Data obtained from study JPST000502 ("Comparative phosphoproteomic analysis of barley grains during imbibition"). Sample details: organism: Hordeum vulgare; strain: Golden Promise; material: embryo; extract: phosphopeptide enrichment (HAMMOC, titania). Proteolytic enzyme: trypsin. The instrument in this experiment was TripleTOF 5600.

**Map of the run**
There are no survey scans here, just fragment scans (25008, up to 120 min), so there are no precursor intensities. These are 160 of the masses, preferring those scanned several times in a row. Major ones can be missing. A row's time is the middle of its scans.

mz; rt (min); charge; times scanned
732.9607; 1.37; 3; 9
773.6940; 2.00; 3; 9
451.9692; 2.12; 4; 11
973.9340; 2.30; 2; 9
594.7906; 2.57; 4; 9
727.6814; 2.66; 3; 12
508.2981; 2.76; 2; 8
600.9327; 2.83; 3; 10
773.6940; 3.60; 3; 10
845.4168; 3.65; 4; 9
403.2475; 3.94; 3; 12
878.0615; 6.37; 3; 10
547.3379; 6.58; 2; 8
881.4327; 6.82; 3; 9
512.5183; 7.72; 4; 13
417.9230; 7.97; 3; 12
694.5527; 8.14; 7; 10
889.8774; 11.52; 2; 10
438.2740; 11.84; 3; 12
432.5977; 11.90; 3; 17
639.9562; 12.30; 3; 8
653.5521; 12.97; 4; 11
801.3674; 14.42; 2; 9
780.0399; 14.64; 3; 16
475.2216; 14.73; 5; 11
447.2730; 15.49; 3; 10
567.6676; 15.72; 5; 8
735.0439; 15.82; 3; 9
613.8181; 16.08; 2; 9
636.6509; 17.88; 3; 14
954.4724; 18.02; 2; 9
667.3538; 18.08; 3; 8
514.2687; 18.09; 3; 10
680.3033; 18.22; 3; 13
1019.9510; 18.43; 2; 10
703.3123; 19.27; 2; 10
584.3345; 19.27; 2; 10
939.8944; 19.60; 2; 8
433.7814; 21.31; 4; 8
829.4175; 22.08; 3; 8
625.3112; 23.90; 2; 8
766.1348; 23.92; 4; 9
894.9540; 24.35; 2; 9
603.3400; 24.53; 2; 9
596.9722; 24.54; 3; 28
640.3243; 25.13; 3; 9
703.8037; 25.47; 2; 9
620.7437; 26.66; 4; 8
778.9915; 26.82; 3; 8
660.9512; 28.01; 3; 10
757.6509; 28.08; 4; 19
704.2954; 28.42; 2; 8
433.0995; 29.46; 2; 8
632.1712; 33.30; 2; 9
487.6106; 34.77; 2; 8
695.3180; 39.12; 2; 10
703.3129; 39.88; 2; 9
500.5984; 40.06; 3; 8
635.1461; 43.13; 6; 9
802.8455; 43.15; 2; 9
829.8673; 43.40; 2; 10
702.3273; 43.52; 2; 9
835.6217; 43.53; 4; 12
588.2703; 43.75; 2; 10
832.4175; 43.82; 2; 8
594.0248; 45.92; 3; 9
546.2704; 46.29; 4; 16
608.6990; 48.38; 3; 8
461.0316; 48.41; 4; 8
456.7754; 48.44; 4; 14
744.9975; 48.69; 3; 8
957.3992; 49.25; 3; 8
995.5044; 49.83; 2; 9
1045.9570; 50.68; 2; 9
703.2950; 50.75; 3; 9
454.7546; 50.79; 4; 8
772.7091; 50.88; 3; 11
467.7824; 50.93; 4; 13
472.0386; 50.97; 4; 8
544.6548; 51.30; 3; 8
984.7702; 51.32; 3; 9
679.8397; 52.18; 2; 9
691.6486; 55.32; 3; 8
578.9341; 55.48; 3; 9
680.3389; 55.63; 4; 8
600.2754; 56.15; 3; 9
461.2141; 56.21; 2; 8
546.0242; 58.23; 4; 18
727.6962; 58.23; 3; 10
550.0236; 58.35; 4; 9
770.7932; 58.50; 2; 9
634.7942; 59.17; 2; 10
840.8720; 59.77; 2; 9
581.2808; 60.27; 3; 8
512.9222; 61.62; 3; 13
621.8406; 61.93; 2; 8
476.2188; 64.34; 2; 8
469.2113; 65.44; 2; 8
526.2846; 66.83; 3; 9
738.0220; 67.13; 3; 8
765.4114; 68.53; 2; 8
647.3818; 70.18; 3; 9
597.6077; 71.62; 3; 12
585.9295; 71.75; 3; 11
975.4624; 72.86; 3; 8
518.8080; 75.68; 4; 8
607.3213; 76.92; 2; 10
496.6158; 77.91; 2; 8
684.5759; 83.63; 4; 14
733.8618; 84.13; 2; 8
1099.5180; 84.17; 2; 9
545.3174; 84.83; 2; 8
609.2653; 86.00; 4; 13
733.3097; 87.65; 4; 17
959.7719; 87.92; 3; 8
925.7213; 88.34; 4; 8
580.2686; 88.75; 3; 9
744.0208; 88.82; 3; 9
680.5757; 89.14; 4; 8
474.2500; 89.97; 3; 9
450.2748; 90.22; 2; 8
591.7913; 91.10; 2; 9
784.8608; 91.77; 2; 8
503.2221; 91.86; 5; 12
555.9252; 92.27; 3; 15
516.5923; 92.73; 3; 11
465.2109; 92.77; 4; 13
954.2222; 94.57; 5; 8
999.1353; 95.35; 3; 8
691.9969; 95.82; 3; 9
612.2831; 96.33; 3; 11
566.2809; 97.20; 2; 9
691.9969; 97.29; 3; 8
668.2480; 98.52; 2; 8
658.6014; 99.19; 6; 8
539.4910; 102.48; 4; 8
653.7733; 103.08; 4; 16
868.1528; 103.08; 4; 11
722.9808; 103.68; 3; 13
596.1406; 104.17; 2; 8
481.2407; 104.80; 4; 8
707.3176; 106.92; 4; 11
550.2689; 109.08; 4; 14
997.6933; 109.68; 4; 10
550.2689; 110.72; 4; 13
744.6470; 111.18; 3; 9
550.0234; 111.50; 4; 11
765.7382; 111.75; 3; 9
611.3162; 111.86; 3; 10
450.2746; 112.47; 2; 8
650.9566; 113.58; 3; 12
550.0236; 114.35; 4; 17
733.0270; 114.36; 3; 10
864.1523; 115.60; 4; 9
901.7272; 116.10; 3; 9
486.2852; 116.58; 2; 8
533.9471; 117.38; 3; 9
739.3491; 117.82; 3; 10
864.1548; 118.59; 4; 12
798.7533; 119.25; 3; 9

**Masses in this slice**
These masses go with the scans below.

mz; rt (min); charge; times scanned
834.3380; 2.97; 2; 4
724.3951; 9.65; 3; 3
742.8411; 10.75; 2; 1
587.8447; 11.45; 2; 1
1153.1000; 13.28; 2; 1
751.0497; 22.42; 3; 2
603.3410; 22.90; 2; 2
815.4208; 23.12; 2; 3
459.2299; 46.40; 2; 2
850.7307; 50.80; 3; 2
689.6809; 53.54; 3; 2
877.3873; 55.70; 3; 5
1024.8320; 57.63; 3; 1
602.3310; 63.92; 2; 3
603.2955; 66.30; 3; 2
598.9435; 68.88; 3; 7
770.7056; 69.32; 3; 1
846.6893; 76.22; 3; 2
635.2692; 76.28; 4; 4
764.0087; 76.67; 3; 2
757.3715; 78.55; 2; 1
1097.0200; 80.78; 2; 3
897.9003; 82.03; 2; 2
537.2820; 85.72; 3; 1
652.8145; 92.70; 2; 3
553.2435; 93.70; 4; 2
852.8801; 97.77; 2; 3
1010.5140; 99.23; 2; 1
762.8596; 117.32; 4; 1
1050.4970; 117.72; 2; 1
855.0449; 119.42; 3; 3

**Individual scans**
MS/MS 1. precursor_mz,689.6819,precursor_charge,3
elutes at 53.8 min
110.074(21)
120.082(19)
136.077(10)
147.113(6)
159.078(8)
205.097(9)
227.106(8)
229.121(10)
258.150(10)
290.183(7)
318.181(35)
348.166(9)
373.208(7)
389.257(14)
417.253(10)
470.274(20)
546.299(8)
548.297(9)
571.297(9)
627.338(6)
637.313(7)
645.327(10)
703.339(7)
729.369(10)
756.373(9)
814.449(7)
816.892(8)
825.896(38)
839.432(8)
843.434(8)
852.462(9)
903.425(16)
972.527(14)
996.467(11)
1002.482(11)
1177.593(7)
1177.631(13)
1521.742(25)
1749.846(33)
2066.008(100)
Peak labels:
  147.113 y1
  548.297 y5
  903.425 y8
  1521.742 y14
  825.896 y15^2+
  1749.846 y16
  205.097 b2
  318.181 b3
  417.253 b4
  546.299 b5
  839.432 y8-CH4SO
  816.892 y15-H2O^2+
  290.183 a3
  389.257 a4
  229.121 VE internal
  110.074 imm. H
  120.082 imm. F
Best match: FGIVEGLM[+15.9949]TTVHAM[+15.9949]TATQK, probability 0.90

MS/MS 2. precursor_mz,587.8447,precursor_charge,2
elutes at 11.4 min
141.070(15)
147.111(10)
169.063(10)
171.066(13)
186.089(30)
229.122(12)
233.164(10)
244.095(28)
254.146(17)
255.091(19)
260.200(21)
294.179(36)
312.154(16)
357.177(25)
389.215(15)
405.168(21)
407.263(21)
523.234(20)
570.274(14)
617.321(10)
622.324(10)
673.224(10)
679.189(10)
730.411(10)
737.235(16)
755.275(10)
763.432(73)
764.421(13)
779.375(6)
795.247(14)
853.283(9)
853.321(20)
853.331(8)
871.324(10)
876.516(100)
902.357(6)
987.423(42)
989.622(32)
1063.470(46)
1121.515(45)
Peak labels:
  147.111 y1
  260.200 y2
  407.263 y3
  763.432 y6
  876.516 y7
  989.622 y8
  186.089 b2
  169.063 b2-NH3
  357.177 LDQ internal
  389.215 QLF internal
Best match: ANILDQLFLK, probability 0.99

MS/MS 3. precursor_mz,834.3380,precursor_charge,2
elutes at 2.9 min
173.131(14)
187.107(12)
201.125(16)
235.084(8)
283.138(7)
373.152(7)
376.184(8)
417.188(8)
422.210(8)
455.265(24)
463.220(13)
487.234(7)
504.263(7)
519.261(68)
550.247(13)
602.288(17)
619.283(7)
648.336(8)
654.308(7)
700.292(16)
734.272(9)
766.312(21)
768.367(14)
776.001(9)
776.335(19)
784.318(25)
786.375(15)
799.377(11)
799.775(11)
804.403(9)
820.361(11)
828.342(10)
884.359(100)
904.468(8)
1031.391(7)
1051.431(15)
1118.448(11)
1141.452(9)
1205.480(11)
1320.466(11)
Peak labels:
  422.210 y3
  519.261 y4
  884.359 y7
  1031.391 y8
  1205.480 y10
  1320.466 y11
  734.272 y12^2+
  201.125 b2
  463.220 b4
  550.247 b5
  784.318 b7
  455.265 y4-CH4SO
  602.288 y5-H3PO4
  786.375 y7-H3PO4
  820.361 y7-CH4SO
  1141.452 y10-CH4SO
  619.283 b6-H2O
  766.312 b7-H2O
  1051.431 b10-H3PO4
  173.131 a2
  373.152 PM[+15.9949]Q internal
  376.184 LFD internal
Best match: SLFDSSM[+15.9949]PST[+79.9663]PM[+15.9949]QK, probability 0.85; else SLFDSSM[+15.9949]PS[+79.9663]TPM[+15.9949]QK, probability 0.15

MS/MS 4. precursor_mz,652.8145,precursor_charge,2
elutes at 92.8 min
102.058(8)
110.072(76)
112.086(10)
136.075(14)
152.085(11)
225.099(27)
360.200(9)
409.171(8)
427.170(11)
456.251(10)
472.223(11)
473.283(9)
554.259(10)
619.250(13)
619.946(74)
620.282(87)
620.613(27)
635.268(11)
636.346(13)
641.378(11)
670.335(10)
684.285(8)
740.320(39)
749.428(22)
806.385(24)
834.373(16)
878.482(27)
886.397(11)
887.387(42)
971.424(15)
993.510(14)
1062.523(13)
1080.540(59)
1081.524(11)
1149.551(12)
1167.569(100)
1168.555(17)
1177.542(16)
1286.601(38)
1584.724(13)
Peak labels:
  360.200 y3
  473.283 y4
  636.346 y5
  749.428 y6
  878.482 y7
  993.510 y8
  1080.540 y9
  1167.569 y10
  225.099 b2
  456.251 y4-NH3
  1062.523 y9-H2O
  1149.551 y10-H2O
  110.072 imm. H
  112.086 imm. R-NH3
  136.075 imm. Y
Best match: HSSDELYLGQR, probability 0.65; else HSSDEIYLGQR, probability 0.35

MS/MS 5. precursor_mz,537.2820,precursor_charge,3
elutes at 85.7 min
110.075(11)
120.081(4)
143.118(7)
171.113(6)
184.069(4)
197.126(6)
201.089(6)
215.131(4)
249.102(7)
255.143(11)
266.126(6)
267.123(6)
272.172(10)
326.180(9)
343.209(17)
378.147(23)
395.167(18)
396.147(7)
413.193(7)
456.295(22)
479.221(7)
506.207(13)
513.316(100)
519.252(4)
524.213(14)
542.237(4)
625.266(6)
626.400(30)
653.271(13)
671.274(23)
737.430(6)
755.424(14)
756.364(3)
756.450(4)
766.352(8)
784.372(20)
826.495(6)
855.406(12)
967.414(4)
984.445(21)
Peak labels:
  272.172 y2
  343.209 y3
  456.295 y4
  513.316 y5
  626.400 y6
  396.147 b3
  524.213 b4
  671.274 b5
  784.372 b6
  855.406 b7
  984.445 b8
  255.143 y2-NH3
  326.180 y3-NH3
  737.430 y7-H2O
  378.147 b3-H2O
  506.207 b4-H2O
  653.271 b5-H2O
  766.352 b6-H2O
  967.414 b8-NH3
  143.118 LG-CO internal
  171.113 LG internal
  201.089 AE internal
  266.126 HQ internal
  395.167 EHQ internal
  413.193 HQF internal
  542.237 EHQF internal
  120.081 imm. F
Best match: EEHQFLAELGLAPR, probability 0.99

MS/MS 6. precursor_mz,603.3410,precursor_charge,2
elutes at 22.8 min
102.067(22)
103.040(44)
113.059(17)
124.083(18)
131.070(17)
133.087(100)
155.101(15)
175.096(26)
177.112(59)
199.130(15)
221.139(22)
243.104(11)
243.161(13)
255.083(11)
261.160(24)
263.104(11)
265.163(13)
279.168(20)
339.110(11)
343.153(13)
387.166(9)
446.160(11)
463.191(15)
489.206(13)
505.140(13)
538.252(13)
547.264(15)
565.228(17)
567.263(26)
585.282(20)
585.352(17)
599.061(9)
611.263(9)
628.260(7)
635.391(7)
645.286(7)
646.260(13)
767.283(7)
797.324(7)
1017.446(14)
Peak labels: no ion series assigned
Best match: unidentified

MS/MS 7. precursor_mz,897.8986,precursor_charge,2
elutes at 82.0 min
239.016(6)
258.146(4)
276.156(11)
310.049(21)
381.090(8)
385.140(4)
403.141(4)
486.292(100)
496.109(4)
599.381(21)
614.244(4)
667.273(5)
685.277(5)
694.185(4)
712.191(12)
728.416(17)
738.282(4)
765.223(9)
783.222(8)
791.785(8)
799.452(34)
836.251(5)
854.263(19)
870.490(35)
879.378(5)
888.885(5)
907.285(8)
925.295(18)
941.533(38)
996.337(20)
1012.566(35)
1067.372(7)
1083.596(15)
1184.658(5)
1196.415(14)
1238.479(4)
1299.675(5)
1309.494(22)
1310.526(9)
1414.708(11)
Peak labels:
  599.381 y6
  728.416 y7
  799.452 y8
  870.490 y9
  941.533 y10
  1012.566 y11
  685.277 b6-H3PO4
  888.885 precursor-H2O^2+
Best match: IEDEES[+79.9663]AAAAEAAKPGR, probability 0.90

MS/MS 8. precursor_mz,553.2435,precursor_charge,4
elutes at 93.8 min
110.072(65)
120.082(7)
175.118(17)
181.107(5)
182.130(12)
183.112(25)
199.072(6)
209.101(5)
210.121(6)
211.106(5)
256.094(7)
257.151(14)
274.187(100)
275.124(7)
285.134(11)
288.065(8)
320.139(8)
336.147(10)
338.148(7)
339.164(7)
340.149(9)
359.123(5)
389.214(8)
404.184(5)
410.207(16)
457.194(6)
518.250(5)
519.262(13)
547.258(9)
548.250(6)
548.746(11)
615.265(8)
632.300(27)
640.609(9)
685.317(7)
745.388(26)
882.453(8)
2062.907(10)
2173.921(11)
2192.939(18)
Peak labels:
  175.118 y1
  274.187 y2
  389.214 y3
  518.250 y4
  632.300 y5
  745.388 y6
  882.453 y7
  615.265 y5-NH3
  210.121 b2-H2O
  211.106 b2-NH3
  339.164 b3-H2O
  340.149 b3-NH3
  410.207 b4-H2O
  547.258 b5-H2O
  548.250 b5-NH3
  548.746 precursor-H2O^4+
  275.124 HH internal
  285.134 HF internal
  338.148 EAH internal
  110.072 imm. H
  120.082 imm. F
Best match: QVEAHHFC[+305.0682]AHLNEDVR, probability 0.35

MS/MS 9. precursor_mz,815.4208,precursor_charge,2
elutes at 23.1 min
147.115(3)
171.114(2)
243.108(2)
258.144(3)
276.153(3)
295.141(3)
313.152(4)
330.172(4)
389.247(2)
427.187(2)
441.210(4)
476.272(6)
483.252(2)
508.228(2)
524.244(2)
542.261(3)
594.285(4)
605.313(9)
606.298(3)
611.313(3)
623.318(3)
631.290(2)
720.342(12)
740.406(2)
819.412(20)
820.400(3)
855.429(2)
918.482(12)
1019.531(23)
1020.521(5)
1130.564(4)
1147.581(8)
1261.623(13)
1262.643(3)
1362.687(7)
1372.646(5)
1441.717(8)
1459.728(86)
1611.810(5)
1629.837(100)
Peak labels:
  147.115 y1
  276.153 y2
  476.272 y4
  605.313 y5
  720.342 y6
  819.412 y7
  918.482 y8
  1019.531 y9
  1147.581 y10
  1261.623 y11
  1362.687 y12
  1459.728 y13
  171.114 b2
  483.252 b5
  611.313 b6
  258.144 y2-H2O
  1130.564 y10-NH3
  1441.717 y13-H2O
  594.285 b6-NH3
  1629.837 precursor
  243.108 NQ internal
  295.141 PTN-H2O internal
  313.152 PTN internal
  441.210 PTNQ internal
  542.261 PTNQT internal
Best match: GLPTNQTVVDESLEK, probability 0.99

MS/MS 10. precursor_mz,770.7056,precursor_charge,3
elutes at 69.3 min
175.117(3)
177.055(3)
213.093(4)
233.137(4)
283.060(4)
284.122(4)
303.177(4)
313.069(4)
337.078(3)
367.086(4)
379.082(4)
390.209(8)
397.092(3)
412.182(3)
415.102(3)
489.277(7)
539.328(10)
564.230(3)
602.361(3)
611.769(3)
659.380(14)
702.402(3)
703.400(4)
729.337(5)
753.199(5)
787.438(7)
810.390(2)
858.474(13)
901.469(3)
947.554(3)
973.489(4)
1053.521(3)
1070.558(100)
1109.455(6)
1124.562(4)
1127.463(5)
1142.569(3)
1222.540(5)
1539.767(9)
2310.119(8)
Peak labels:
  175.117 y1
  303.177 y3
  390.209 y4
  489.277 y5
  602.361 y6
  659.380 y7
  787.438 y8
  858.474 y9
  973.489 y10
  1070.558 y11
  1127.463 b11
  1053.521 y11-NH3
  729.337 b8-H3PO4
  1109.455 b11-H2O
  1142.569 b12-H3PO4
  1222.540 b12-H2O
  284.122 PDA internal
  412.182 PDAQ internal
Best match: SIS[+79.9663]PSTSSVNSLPDAQGLVSGAR, probability 0.40; else S[+79.9663]ISPSTSSVNSLPDAQGLVSGAR, probability 0.15; else SISPS[+79.9663]TSSVNSLPDAQGLVSGAR, probability 0.10; else SISPSTS[+79.9663]SVNSLPDAQGLVSGAR, probability 0.10

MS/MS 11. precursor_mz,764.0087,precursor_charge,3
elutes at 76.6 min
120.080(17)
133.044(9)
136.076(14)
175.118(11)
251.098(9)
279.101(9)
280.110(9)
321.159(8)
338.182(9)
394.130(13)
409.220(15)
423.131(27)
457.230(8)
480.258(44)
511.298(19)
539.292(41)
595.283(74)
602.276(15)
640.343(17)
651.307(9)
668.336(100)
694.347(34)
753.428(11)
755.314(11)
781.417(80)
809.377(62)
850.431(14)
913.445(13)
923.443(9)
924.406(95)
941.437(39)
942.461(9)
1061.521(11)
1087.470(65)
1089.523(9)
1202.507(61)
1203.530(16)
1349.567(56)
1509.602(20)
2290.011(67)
Peak labels:
  175.118 y1
  338.182 y2
  409.220 y3
  480.258 y4
  595.283 y5
  694.347 y6
  809.377 y7
  924.406 y8
  1087.470 y9
  1202.507 y10
  1349.567 y11
  1509.602 y12
  755.314 y12^2+
  539.292 b5
  668.336 b6
  781.417 b7
  941.437 b8
  1203.530 b10
  602.276 b10^2+
  321.159 y2-NH3
  651.307 b6-NH3
  923.443 b8-H2O
  511.298 a5
  640.343 a6
  753.428 a7
  2290.011 precursor
  423.131 C[+57.0215]FD internal
  120.080 imm. F
  133.044 imm. C(cam)
  136.076 imm. Y
Best match: ERGPVEIC[+57.0215]FDYDDVDAAYR, probability 0.99

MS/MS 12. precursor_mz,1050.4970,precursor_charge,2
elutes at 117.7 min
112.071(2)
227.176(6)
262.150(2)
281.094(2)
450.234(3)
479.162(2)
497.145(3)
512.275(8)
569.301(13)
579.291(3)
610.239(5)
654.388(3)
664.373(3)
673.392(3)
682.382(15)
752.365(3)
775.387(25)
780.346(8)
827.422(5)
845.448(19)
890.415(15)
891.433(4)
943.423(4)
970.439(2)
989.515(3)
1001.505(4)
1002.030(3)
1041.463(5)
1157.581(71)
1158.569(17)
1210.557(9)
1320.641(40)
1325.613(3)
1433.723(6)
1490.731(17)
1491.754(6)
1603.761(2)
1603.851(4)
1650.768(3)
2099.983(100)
Peak labels:
  262.150 y2
  450.234 y4
  775.387 y7
  890.415 y8
  1157.581 y11
  579.291 y11^2+
  1320.641 y12
  1433.723 y13
  1490.731 y14
  1603.851 y15
  281.094 b2
  610.239 b5
  780.346 b7
  943.423 b8
  1210.557 b11
  1325.613 b12
  1650.768 b15
  479.162 b4-H2O
  512.275 b5-H3PO4
  569.301 b6-H3PO4
  682.382 b7-H3PO4
  845.448 b8-H3PO4
  1001.505 precursor-H3PO4^2+
  2099.983 precursor
Best match: S[+79.9663]ISELGIYPAVDPLDSTSR, probability 0.90; else SIS[+79.9663]ELGIYPAVDPLDSTSR, probability 0.05

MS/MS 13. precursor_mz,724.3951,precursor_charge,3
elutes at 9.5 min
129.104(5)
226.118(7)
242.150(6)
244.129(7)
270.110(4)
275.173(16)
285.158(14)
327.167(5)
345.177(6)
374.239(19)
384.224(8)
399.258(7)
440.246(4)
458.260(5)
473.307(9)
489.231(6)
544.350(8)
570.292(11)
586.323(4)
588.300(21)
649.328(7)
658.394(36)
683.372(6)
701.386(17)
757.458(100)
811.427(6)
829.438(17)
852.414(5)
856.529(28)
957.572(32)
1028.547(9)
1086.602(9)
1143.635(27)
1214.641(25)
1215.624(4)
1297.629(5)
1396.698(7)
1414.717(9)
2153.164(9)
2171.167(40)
Peak labels:
  275.173 y3
  374.239 y4
  473.307 y5
  544.350 y6
  658.394 y7
  757.458 y8
  856.529 y9
  957.572 y10
  1086.602 y11
  1143.635 y12
  244.129 b2
  345.177 b3
  489.231 b5
  588.300 b6
  701.386 b7
  829.438 b8
  1028.547 b10
  1414.717 b14
  226.118 b2-H2O
  327.167 b3-H2O
  570.292 b6-H2O
  683.372 b7-H2O
  811.427 b8-H2O
  1297.629 b13-H2O
  649.328 b13-H2O^2+
  1396.698 b14-H2O
  2171.167 precursor
  242.150 LQ internal
  285.158 VNA internal
  384.224 VVNA internal
Best match: DKTGSVLQQAGETVVNAVVGAK, probability 0.99

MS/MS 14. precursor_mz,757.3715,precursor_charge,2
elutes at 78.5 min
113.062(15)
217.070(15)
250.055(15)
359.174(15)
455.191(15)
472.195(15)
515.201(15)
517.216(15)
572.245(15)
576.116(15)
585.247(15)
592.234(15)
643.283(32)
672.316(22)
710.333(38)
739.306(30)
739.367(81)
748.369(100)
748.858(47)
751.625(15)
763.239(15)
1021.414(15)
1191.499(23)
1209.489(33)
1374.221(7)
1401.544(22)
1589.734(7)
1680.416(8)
Peak labels: no ion series assigned
Best match: unassigned

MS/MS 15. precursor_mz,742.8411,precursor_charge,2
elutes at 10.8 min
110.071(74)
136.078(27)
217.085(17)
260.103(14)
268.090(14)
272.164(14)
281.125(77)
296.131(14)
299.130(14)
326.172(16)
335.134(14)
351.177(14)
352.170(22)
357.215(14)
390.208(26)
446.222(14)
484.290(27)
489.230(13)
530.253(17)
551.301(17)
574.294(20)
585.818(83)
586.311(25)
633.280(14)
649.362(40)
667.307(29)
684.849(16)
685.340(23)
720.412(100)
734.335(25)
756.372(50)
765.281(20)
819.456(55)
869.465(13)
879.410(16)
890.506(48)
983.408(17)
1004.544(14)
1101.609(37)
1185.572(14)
Peak labels:
  649.362 y5
  720.412 y6
  819.456 y7
  890.506 y8
  1004.544 y9
  1101.609 y10
  551.301 y10^2+
  685.340 y12^2+
  217.085 b2
  765.281 b7
  357.215 y3-NH3
  484.290 y4-H2O
  585.818 y11-H3PO4^2+
  667.307 b7-H3PO4
  734.335 precursor-NH3^2+
Best match: DTS[+79.9663]PNAVAFQQVK, probability 0.99

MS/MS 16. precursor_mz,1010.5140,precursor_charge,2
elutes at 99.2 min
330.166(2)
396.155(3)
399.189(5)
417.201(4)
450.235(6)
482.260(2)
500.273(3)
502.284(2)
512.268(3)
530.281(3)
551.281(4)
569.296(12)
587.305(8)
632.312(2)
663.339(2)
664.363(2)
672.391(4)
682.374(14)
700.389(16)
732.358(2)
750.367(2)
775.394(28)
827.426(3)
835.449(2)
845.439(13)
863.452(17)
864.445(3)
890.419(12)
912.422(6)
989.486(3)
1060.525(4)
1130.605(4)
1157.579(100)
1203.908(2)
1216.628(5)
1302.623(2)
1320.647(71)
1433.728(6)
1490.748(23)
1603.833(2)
Relative to scan 12, this peptide measures about 79.97 Da lighter. Shared peaks include scan 12's y4, y7, y8, y11, y12, y13, y14 and y15. Moved by the same mass: scan 12's b5 to 530.281, b7 to 700.389, b8 to 863.452, b11 to 1130.605.
Peak labels:
  450.235 y4
  775.394 y7
  890.419 y8
  989.486 y9
  1060.525 y10
  1157.579 y11
  1320.647 y12
  1433.728 y13
  1490.748 y14
  1603.833 y15
  417.201 b4
  530.281 b5
  587.305 b6
  700.389 b7
  863.452 b8
  1130.605 b11
  1302.623 y12-H2O
  399.189 b4-H2O
  512.268 b5-H2O
  569.296 b6-H2O
  682.374 b7-H2O
  845.439 b8-H2O
  502.284 a5
  672.391 a7
  330.166 ISE internal
Best match: SISELGIYPAVDPLDSTSR, probability 0.99

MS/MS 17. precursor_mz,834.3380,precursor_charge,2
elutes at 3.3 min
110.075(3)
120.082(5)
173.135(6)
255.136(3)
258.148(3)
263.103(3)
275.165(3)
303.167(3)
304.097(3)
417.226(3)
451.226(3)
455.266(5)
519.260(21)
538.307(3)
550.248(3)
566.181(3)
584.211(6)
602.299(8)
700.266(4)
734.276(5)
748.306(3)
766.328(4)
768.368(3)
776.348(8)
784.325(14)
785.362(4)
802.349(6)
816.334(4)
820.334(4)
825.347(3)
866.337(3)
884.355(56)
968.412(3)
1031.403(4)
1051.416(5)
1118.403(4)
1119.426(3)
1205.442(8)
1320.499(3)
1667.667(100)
Same precursor as scan 3 and at about the same time. Recurring here: that scan's b5, b7, y4, y7, y8 and y12^2+.
Peak labels:
  519.260 y4
  700.266 y5
  884.355 y7
  1031.403 y8
  1205.442 y10
  1320.499 y11
  734.276 y12^2+
  550.248 b5
  784.325 b7
  968.412 b9
  258.148 y2-NH3
  602.299 y5-H3PO4
  866.337 y7-H2O
  785.362 precursor-H3PO4^2+
  825.347 precursor-H2O^2+
  1667.667 precursor
  263.103 FD internal
  120.082 imm. F
Best match: SLFDSSM[+15.9949]PST[+79.9663]PM[+15.9949]QK, probability 0.99

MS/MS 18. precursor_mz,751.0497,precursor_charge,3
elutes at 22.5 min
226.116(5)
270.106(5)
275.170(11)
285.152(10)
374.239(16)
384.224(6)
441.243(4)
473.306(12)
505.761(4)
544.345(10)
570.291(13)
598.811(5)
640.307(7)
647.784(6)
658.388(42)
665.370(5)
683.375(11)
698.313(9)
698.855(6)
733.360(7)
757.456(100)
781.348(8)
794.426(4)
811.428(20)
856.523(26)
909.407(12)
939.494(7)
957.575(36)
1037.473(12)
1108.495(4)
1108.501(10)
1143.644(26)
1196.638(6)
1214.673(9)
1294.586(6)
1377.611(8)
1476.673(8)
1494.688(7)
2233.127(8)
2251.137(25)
Against scan 13, the neutral mass is about 79.96 Da heavier. The peaks in common include scan 13's y4, y5, y6, y7, y8, y9, y10 and y12. Moved by the same mass: scan 13's b7 to 781.348, b8 to 909.407, b10 to 1108.501, b14 to 1494.688.
Peak labels:
  275.170 y3
  374.239 y4
  473.306 y5
  544.345 y6
  658.388 y7
  757.456 y8
  856.523 y9
  957.575 y10
  1143.644 y12
  1214.673 y13
  781.348 b7
  909.407 b8
  1037.473 b9
  1108.501 b10
  1294.586 b12
  647.784 b12^2+
  698.313 b13^2+
  1494.688 b14
  226.116 b2-H2O
  570.291 b6-H3PO4
  683.375 b7-H3PO4
  811.428 b8-H3PO4
  939.494 b9-H3PO4
  505.761 b10-H3PO4^2+
  1377.611 b13-H2O
  1476.673 b14-H2O
  698.855 b14-H3PO4^2+
  2251.137 precursor
  384.224 VVNA internal
  441.243 LQQA internal
Best match: DKTGS[+79.9663]VLQQAGETVVNAVVGAK, probability 0.75; else DKT[+79.9663]GSVLQQAGETVVNAVVGAK, probability 0.25

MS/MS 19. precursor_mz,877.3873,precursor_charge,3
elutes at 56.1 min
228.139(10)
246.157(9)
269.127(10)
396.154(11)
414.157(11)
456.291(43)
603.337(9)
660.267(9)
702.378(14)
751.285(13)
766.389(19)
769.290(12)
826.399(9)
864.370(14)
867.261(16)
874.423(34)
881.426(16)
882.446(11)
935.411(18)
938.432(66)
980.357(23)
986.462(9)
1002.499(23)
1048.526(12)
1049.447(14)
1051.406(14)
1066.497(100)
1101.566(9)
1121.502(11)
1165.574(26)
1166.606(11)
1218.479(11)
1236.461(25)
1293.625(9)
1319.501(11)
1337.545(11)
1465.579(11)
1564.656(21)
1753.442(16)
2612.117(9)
Peak labels:
  246.157 y2
  456.291 y4
  603.337 y5
  766.389 y6
  881.426 y7
  938.432 y8
  1066.497 y9
  1165.574 y10
  1293.625 y11
  882.446 y16^2+
  867.261 b8
  980.357 b9
  1051.406 b10
  1236.461 b12
  1337.545 b13
  1465.579 b14
  1564.656 b15
  1002.499 y9-CH4SO
  1101.566 y10-CH4SO
  414.157 b5-H3PO4
  769.290 b8-H3PO4
  1218.479 b12-H2O
  1319.501 b13-H2O
Best match: AGDST[+79.9663]PEELANATQVQGDYM[+15.9949]PIAR, probability 0.70; else AGDS[+79.9663]TPEELANATQVQGDYM[+15.9949]PIAR, probability 0.30

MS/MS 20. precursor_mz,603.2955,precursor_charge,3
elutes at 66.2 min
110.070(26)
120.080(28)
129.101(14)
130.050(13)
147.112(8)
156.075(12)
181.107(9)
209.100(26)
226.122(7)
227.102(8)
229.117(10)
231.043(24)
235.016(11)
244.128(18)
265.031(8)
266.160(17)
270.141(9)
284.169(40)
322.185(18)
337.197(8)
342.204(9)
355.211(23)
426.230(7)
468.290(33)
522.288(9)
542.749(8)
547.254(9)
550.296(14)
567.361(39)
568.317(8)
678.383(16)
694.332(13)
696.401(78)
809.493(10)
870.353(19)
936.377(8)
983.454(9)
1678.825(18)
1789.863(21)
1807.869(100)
Peak labels:
  147.112 y1
  284.169 y2
  355.211 y3
  468.290 y4
  567.361 y5
  696.401 y6
  809.493 y7
  244.128 b2
  129.101 y1-H2O
  266.160 y2-H2O
  337.197 y3-H2O
  678.383 y6-H2O
  226.122 b2-H2O
  227.102 b2-NH3
  426.230 b4-H2O
  1807.869 precursor
  229.117 EV internal
  322.185 IAH internal
  110.070 imm. H
  120.080 imm. F
Best match: KDSLC[+305.0682]FIEVIAHK, probability 0.45

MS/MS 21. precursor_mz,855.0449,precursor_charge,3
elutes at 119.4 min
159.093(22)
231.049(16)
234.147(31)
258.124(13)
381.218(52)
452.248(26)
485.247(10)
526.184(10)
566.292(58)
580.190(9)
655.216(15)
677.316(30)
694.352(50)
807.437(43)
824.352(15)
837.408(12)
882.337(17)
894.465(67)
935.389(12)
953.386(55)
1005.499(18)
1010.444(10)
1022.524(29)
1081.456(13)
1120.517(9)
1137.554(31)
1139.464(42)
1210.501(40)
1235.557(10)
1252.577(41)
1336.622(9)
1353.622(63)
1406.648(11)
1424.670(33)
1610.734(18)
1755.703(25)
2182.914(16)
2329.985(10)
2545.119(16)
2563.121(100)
Peak labels:
  234.147 y2
  381.218 y3
  452.248 y4
  566.292 y5
  694.352 y6
  807.437 y7
  894.465 y8
  1022.524 y9
  1137.554 y10
  1252.577 y11
  1353.622 y12
  677.316 y12^2+
  1424.670 y13
  1610.734 y14
  655.216 b3
  882.337 b6
  953.386 b7
  1139.464 b8
  1210.501 b9
  2182.914 b18
  2329.985 b19
  1005.499 y9-NH3
  1120.517 y10-NH3
  1235.557 y11-NH3
  1406.648 y13-H2O
  2563.121 precursor
  258.124 AW internal
  159.093 imm. W
Best match: C[+305.0682]FVGGLAWATDDQSLQNAFSK, probability 0.85

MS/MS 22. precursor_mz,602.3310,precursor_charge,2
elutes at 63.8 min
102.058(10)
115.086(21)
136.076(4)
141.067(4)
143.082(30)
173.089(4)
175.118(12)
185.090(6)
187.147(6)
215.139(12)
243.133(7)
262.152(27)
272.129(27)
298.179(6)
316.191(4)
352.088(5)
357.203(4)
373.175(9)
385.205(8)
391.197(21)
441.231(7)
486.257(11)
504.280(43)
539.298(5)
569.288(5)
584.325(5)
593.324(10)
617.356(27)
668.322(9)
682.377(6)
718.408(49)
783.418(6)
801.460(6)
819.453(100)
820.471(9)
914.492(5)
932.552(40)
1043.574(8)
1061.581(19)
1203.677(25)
Peak labels:
  175.118 y1
  262.152 y2
  391.197 y3
  504.280 y4
  617.356 y5
  718.408 y6
  819.453 y7
  932.552 y8
  1061.581 y9
  143.082 b2
  272.129 b3
  385.205 b4
  486.257 b5
  801.460 y7-H2O
  1043.574 y9-H2O
  569.288 b6-H2O
  682.377 b7-H2O
  115.086 a2
  593.324 precursor-H2O^2+
  215.139 LT internal
  243.133 EL internal
Best match: AAELTTLLESR, probability 0.99

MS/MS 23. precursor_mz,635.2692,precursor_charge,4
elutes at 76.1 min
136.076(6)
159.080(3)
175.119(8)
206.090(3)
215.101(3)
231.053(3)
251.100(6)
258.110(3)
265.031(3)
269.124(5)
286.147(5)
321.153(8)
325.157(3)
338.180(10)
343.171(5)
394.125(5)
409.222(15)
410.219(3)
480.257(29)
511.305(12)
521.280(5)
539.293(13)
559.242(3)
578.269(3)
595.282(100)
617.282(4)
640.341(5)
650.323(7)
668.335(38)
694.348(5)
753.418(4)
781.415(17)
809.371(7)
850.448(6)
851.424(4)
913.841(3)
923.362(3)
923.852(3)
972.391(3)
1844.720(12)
Against scan 11, this peptide measures about 248.04 Da heavier. Shared peaks include that scan's b7, y1, y2, y3, y4, y5, y6 and y7.
Peak labels:
  175.119 y1
  338.180 y2
  409.222 y3
  480.257 y4
  595.282 y5
  694.348 y6
  809.371 y7
  286.147 b2
  343.171 b3
  539.293 b5
  668.335 b6
  781.415 b7
  1844.720 b13
  972.391 b14^2+
  321.153 y2-NH3
  269.124 b2-NH3
  325.157 b3-H2O
  521.280 b5-H2O
  650.323 b6-H2O
  913.841 b13-H2O^2+
  640.341 a6
  215.101 DV internal
  258.110 DAA internal
  394.125 DYD internal
  136.076 imm. Y
Best match: ERGPVEIC[+305.0682]FDYDDVDAAYR, probability 0.85

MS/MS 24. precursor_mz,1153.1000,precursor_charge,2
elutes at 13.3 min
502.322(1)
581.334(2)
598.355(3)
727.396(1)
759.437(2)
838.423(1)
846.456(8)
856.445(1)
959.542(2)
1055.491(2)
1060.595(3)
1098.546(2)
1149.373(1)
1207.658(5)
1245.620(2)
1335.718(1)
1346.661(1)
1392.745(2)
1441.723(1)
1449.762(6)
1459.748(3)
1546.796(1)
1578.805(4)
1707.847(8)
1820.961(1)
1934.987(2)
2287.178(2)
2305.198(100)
Peak labels:
  502.322 y4
  759.437 y7
  846.456 y8
  959.542 y9
  1060.595 y10
  1207.658 y11
  1335.718 y12
  1392.745 y13
  1449.762 y14
  1578.805 y15
  1707.847 y16
  1820.961 y17
  1934.987 y18
  598.355 b6
  727.396 b7
  856.445 b8
  1098.546 b11
  1245.620 b12
  1346.661 b13
  1459.748 b14
  1546.796 b15
  581.334 b6-NH3
  838.423 b8-H2O
  1441.723 b14-H2O
  2305.198 precursor
Best match: VTVANIEEGGQFTISGAEEILK, probability 0.99

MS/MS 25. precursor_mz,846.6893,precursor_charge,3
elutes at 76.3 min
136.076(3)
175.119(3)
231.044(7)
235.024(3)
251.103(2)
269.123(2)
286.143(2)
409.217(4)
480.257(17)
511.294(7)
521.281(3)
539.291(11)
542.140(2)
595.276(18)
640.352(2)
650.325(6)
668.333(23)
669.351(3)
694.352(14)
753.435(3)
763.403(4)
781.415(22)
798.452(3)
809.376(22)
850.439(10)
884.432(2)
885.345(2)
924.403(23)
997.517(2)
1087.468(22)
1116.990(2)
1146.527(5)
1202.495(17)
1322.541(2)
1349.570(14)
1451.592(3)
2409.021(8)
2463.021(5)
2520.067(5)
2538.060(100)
Same neutral mass as scan 23, at another charge and at about the same time. Shared peaks include scan 23's b6, b7, y1, y3, y4, y5, y6 and y7.
Peak labels:
  175.119 y1
  409.217 y3
  480.257 y4
  595.276 y5
  694.352 y6
  809.376 y7
  924.403 y8
  1087.468 y9
  1202.495 y10
  1349.570 y11
  2409.021 y18
  539.291 b5
  668.333 b6
  781.415 b7
  1451.592 b10
  269.123 b2-NH3
  521.281 b5-H2O
  650.325 b6-H2O
  763.403 b7-H2O
  511.294 a5
  2538.060 precursor
  136.076 imm. Y
Best match: ERGPVEIC[+305.0682]FDYDDVDAAYR, probability 0.85

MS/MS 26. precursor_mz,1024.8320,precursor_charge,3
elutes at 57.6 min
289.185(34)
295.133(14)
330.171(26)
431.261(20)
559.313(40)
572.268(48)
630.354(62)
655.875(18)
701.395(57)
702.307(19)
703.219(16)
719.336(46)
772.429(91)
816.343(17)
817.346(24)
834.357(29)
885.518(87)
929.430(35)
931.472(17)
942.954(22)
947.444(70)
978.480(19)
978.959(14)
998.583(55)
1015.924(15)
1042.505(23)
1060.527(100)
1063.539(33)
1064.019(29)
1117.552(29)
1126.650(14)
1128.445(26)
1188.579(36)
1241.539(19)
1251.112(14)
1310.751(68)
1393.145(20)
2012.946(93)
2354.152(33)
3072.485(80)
Peak labels:
  289.185 y3
  431.261 y5
  559.313 y6
  630.354 y7
  701.395 y8
  772.429 y9
  885.518 y10
  998.583 y11
  1126.650 y12
  1310.751 y14
  655.875 y14^2+
  942.954 y19^2+
  978.480 y20^2+
  2012.946 y21
  1063.539 y22^2+
  2354.152 y24
  1251.112 y25^2+
  330.171 b3
  572.268 b5
  719.336 b6
  834.357 b7
  947.444 b8
  1060.527 b9
  1117.552 b10
  1188.579 b11
  702.307 b6-NH3
  816.343 b7-H2O
  817.346 b7-NH3
  929.430 b8-H2O
  1042.505 b9-H2O
  3072.485 precursor
Best match: [+42.0106]-SSLNQFDLLGADDNDDPSQLLAAAQAAAAK, probability 0.99

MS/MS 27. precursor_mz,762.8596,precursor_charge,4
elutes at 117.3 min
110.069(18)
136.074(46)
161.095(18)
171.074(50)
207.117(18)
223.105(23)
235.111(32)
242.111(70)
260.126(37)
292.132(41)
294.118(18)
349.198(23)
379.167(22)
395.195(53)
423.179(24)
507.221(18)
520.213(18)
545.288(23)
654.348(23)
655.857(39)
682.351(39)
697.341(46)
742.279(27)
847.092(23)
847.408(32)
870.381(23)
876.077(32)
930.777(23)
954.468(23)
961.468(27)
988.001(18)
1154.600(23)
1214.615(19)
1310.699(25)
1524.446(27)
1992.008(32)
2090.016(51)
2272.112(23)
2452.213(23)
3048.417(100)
Peak labels:
  961.468 y17^2+
  2090.016 y19
  697.341 y19^3+
  2452.213 y22
  876.077 y24^3+
  260.126 b3
  1310.699 y12-H3PO4
  655.857 y12-H3PO4^2+
  1992.008 y19-H3PO4
  2272.112 y21-NH3
  171.074 b2-H2O
  242.111 b3-H2O
  161.095 a2
  3048.417 precursor
  235.111 AY internal
  292.132 YQ internal
  545.288 PAPAAH internal
  110.069 imm. H
  136.074 imm. Y
Best match: TSAYSSYQAPAPAAHHPPAQVSS[+79.9663]PSFRR, probability 0.35; else TSAYSSYQAPAPAAHHPPAQVSSPS[+79.9663]FRR, probability 0.10; else TSAYSSYQAPAPAAHHPPAQVS[+79.9663]SPSFRR, probability 0.10

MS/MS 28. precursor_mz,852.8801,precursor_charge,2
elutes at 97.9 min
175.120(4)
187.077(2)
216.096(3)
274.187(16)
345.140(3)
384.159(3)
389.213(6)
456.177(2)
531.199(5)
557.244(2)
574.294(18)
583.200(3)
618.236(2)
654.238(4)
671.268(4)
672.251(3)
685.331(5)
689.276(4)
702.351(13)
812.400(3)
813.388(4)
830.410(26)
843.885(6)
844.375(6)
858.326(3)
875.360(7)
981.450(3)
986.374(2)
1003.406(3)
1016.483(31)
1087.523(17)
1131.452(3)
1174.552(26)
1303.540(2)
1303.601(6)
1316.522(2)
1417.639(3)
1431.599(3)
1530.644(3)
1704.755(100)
Peak labels:
  175.120 y1
  274.187 y2
  389.213 y3
  574.294 y5
  702.351 y6
  830.410 y7
  1016.483 y8
  1087.523 y9
  1174.552 y10
  1303.601 y11
  1417.639 y12
  531.199 b5
  618.236 b6
  689.276 b7
  875.360 b8
  1003.406 b9
  1131.452 b10
  1530.644 b14
  685.331 y6-NH3
  812.400 y7-H2O
  813.388 y7-NH3
  671.268 b7-H2O
  672.251 b7-NH3
  858.326 b8-NH3
  986.374 b9-NH3
  843.885 precursor-H2O^2+
  844.375 precursor-NH3^2+
  1704.755 precursor
  216.096 TN internal
  345.140 ETN internal
Best match: GETNESAWQQGQDVR, probability 0.99

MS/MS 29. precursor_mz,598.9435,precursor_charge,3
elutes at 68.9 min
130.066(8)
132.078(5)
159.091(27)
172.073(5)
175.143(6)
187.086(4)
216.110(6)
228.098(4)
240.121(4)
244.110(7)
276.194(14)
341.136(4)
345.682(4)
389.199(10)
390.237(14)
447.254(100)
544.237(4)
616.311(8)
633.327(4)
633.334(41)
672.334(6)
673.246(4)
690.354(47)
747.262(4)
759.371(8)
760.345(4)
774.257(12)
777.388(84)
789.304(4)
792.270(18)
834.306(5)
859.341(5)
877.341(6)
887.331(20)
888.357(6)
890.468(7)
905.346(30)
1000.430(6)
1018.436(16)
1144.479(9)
Peak labels: no ion series assigned
Best match: unknown

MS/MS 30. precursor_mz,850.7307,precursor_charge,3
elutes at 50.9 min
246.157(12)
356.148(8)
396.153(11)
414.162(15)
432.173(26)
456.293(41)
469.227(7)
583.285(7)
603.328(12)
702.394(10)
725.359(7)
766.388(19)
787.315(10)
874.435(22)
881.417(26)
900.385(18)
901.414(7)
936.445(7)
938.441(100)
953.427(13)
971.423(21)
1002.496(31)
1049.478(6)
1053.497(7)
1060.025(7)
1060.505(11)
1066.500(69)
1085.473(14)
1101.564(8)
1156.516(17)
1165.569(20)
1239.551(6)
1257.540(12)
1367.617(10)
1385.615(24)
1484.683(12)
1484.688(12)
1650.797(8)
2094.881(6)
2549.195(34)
Peak labels:
  246.157 y2
  456.293 y4
  603.328 y5
  766.388 y6
  881.417 y7
  938.441 y8
  1066.500 y9
  1165.569 y10
  583.285 y10^2+
  1650.797 y15
  1060.025 y19^2+
  432.173 b5
  787.315 b8
  900.385 b9
  971.423 b10
  1085.473 b11
  1156.516 b12
  1257.540 b13
  1385.615 b14
  1484.688 b15
  2094.881 b20
  702.394 y6-CH4SO
  1049.478 y9-NH3
  1101.564 y10-CH4SO
  1002.496 y18-H2O^2+
  414.162 b5-H2O
  953.427 b10-H2O
  1239.551 b13-H2O
  1367.617 b14-H2O
  356.148 PEE internal
  469.227 PEEL internal
Best match: AGDSTPEELANATQVQGDYM[+15.9949]PIAR, probability 0.99

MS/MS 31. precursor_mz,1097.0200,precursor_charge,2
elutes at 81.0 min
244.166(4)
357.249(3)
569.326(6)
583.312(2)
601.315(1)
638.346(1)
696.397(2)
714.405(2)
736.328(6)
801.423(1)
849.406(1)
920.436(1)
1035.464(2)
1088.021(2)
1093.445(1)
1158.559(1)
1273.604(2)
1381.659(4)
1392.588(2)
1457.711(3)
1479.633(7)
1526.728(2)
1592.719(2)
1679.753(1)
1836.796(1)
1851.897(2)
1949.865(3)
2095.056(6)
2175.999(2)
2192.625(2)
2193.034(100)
Peak labels:
  244.166 y2
  357.249 y3
  569.326 y5
  736.328 y6
  849.406 y7
  920.436 y8
  1035.464 y9
  1392.588 y12
  1479.633 y13
  1592.719 y14
  1679.753 y15
  601.315 b6
  714.405 b7
  801.423 b8
  1158.559 b11
  1273.604 b12
  1457.711 b14
  1836.796 b17
  1949.865 b18
  638.346 y6-H3PO4
  1381.659 y13-H3PO4
  583.312 b6-H2O
  696.397 b7-H2O
  1526.728 b15-H3PO4
  1851.897 b18-H3PO4
  1088.021 precursor-H2O^2+
  2193.034 precursor
Best match: IALDTSISNNEDALS[+79.9663]PDLPK, probability 0.50; else LALDTSISNNEDALS[+79.9663]PDLPK, probability 0.50

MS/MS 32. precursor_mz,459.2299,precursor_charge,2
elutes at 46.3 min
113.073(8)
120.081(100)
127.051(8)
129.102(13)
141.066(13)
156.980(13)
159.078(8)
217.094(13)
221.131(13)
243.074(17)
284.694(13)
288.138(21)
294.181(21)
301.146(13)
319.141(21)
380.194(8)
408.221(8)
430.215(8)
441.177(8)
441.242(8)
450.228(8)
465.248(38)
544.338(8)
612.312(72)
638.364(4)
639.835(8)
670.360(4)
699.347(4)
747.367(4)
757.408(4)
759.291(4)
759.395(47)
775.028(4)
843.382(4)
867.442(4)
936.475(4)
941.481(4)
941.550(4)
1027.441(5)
Peak labels: no ion series assigned
Best match: unassigned

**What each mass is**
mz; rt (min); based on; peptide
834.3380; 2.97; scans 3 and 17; SLFDSSM[+15.9949]PST[+79.9663]PM[+15.9949]QK
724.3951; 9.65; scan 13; DKTGSVLQQAGETVVNAVVGAK
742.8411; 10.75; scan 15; DTS[+79.9663]PNAVAFQQVK
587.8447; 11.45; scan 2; ANILDQLFLK
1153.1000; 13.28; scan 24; VTVANIEEGGQFTISGAEEILK
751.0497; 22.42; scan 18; DKTGS[+79.9663]VLQQAGETVVNAVVGAK (site uncertain)
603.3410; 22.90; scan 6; unassigned
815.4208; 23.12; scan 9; GLPTNQTVVDESLEK
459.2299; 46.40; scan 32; unassigned
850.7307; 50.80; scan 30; AGDSTPEELANATQVQGDYM[+15.9949]PIAR
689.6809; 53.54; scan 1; FGIVEGLM[+15.9949]TTVHAM[+15.9949]TATQK
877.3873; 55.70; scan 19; AGDST[+79.9663]PEELANATQVQGDYM[+15.9949]PIAR (site uncertain)
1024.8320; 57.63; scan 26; [+42.0106]-SSLNQFDLLGADDNDDPSQLLAAAQAAAAK
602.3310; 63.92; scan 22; AAELTTLLESR
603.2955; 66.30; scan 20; KDSLC[+305.0682]FIEVIAHK (only a guess)
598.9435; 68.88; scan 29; unassigned
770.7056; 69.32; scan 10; SIS[+79.9663]PSTSSVNSLPDAQGLVSGAR (only a guess)
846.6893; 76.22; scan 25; ERGPVEIC[+305.0682]FDYDDVDAAYR
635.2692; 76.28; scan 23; ERGPVEIC[+305.0682]FDYDDVDAAYR
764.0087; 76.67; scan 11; ERGPVEIC[+57.0215]FDYDDVDAAYR
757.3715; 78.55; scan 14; unassigned
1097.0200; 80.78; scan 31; IALDTSISNNEDALS[+79.9663]PDLPK (I or L uncertain)
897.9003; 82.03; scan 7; IEDEES[+79.9663]AAAAEAAKPGR
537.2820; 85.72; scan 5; EEHQFLAELGLAPR
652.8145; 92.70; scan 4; HSSDELYLGQR (I or L uncertain)
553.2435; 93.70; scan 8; QVEAHHFC[+305.0682]AHLNEDVR (only a guess)
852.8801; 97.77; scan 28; GETNESAWQQGQDVR
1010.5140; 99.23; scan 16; SISELGIYPAVDPLDSTSR
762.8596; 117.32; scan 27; TSAYSSYQAPAPAAHHPPAQVSS[+79.9663]PSFRR (only a guess)
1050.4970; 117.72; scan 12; S[+79.9663]ISELGIYPAVDPLDSTSR (site uncertain)
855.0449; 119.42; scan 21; C[+305.0682]FVGGLAWATDDQSLQNAFSK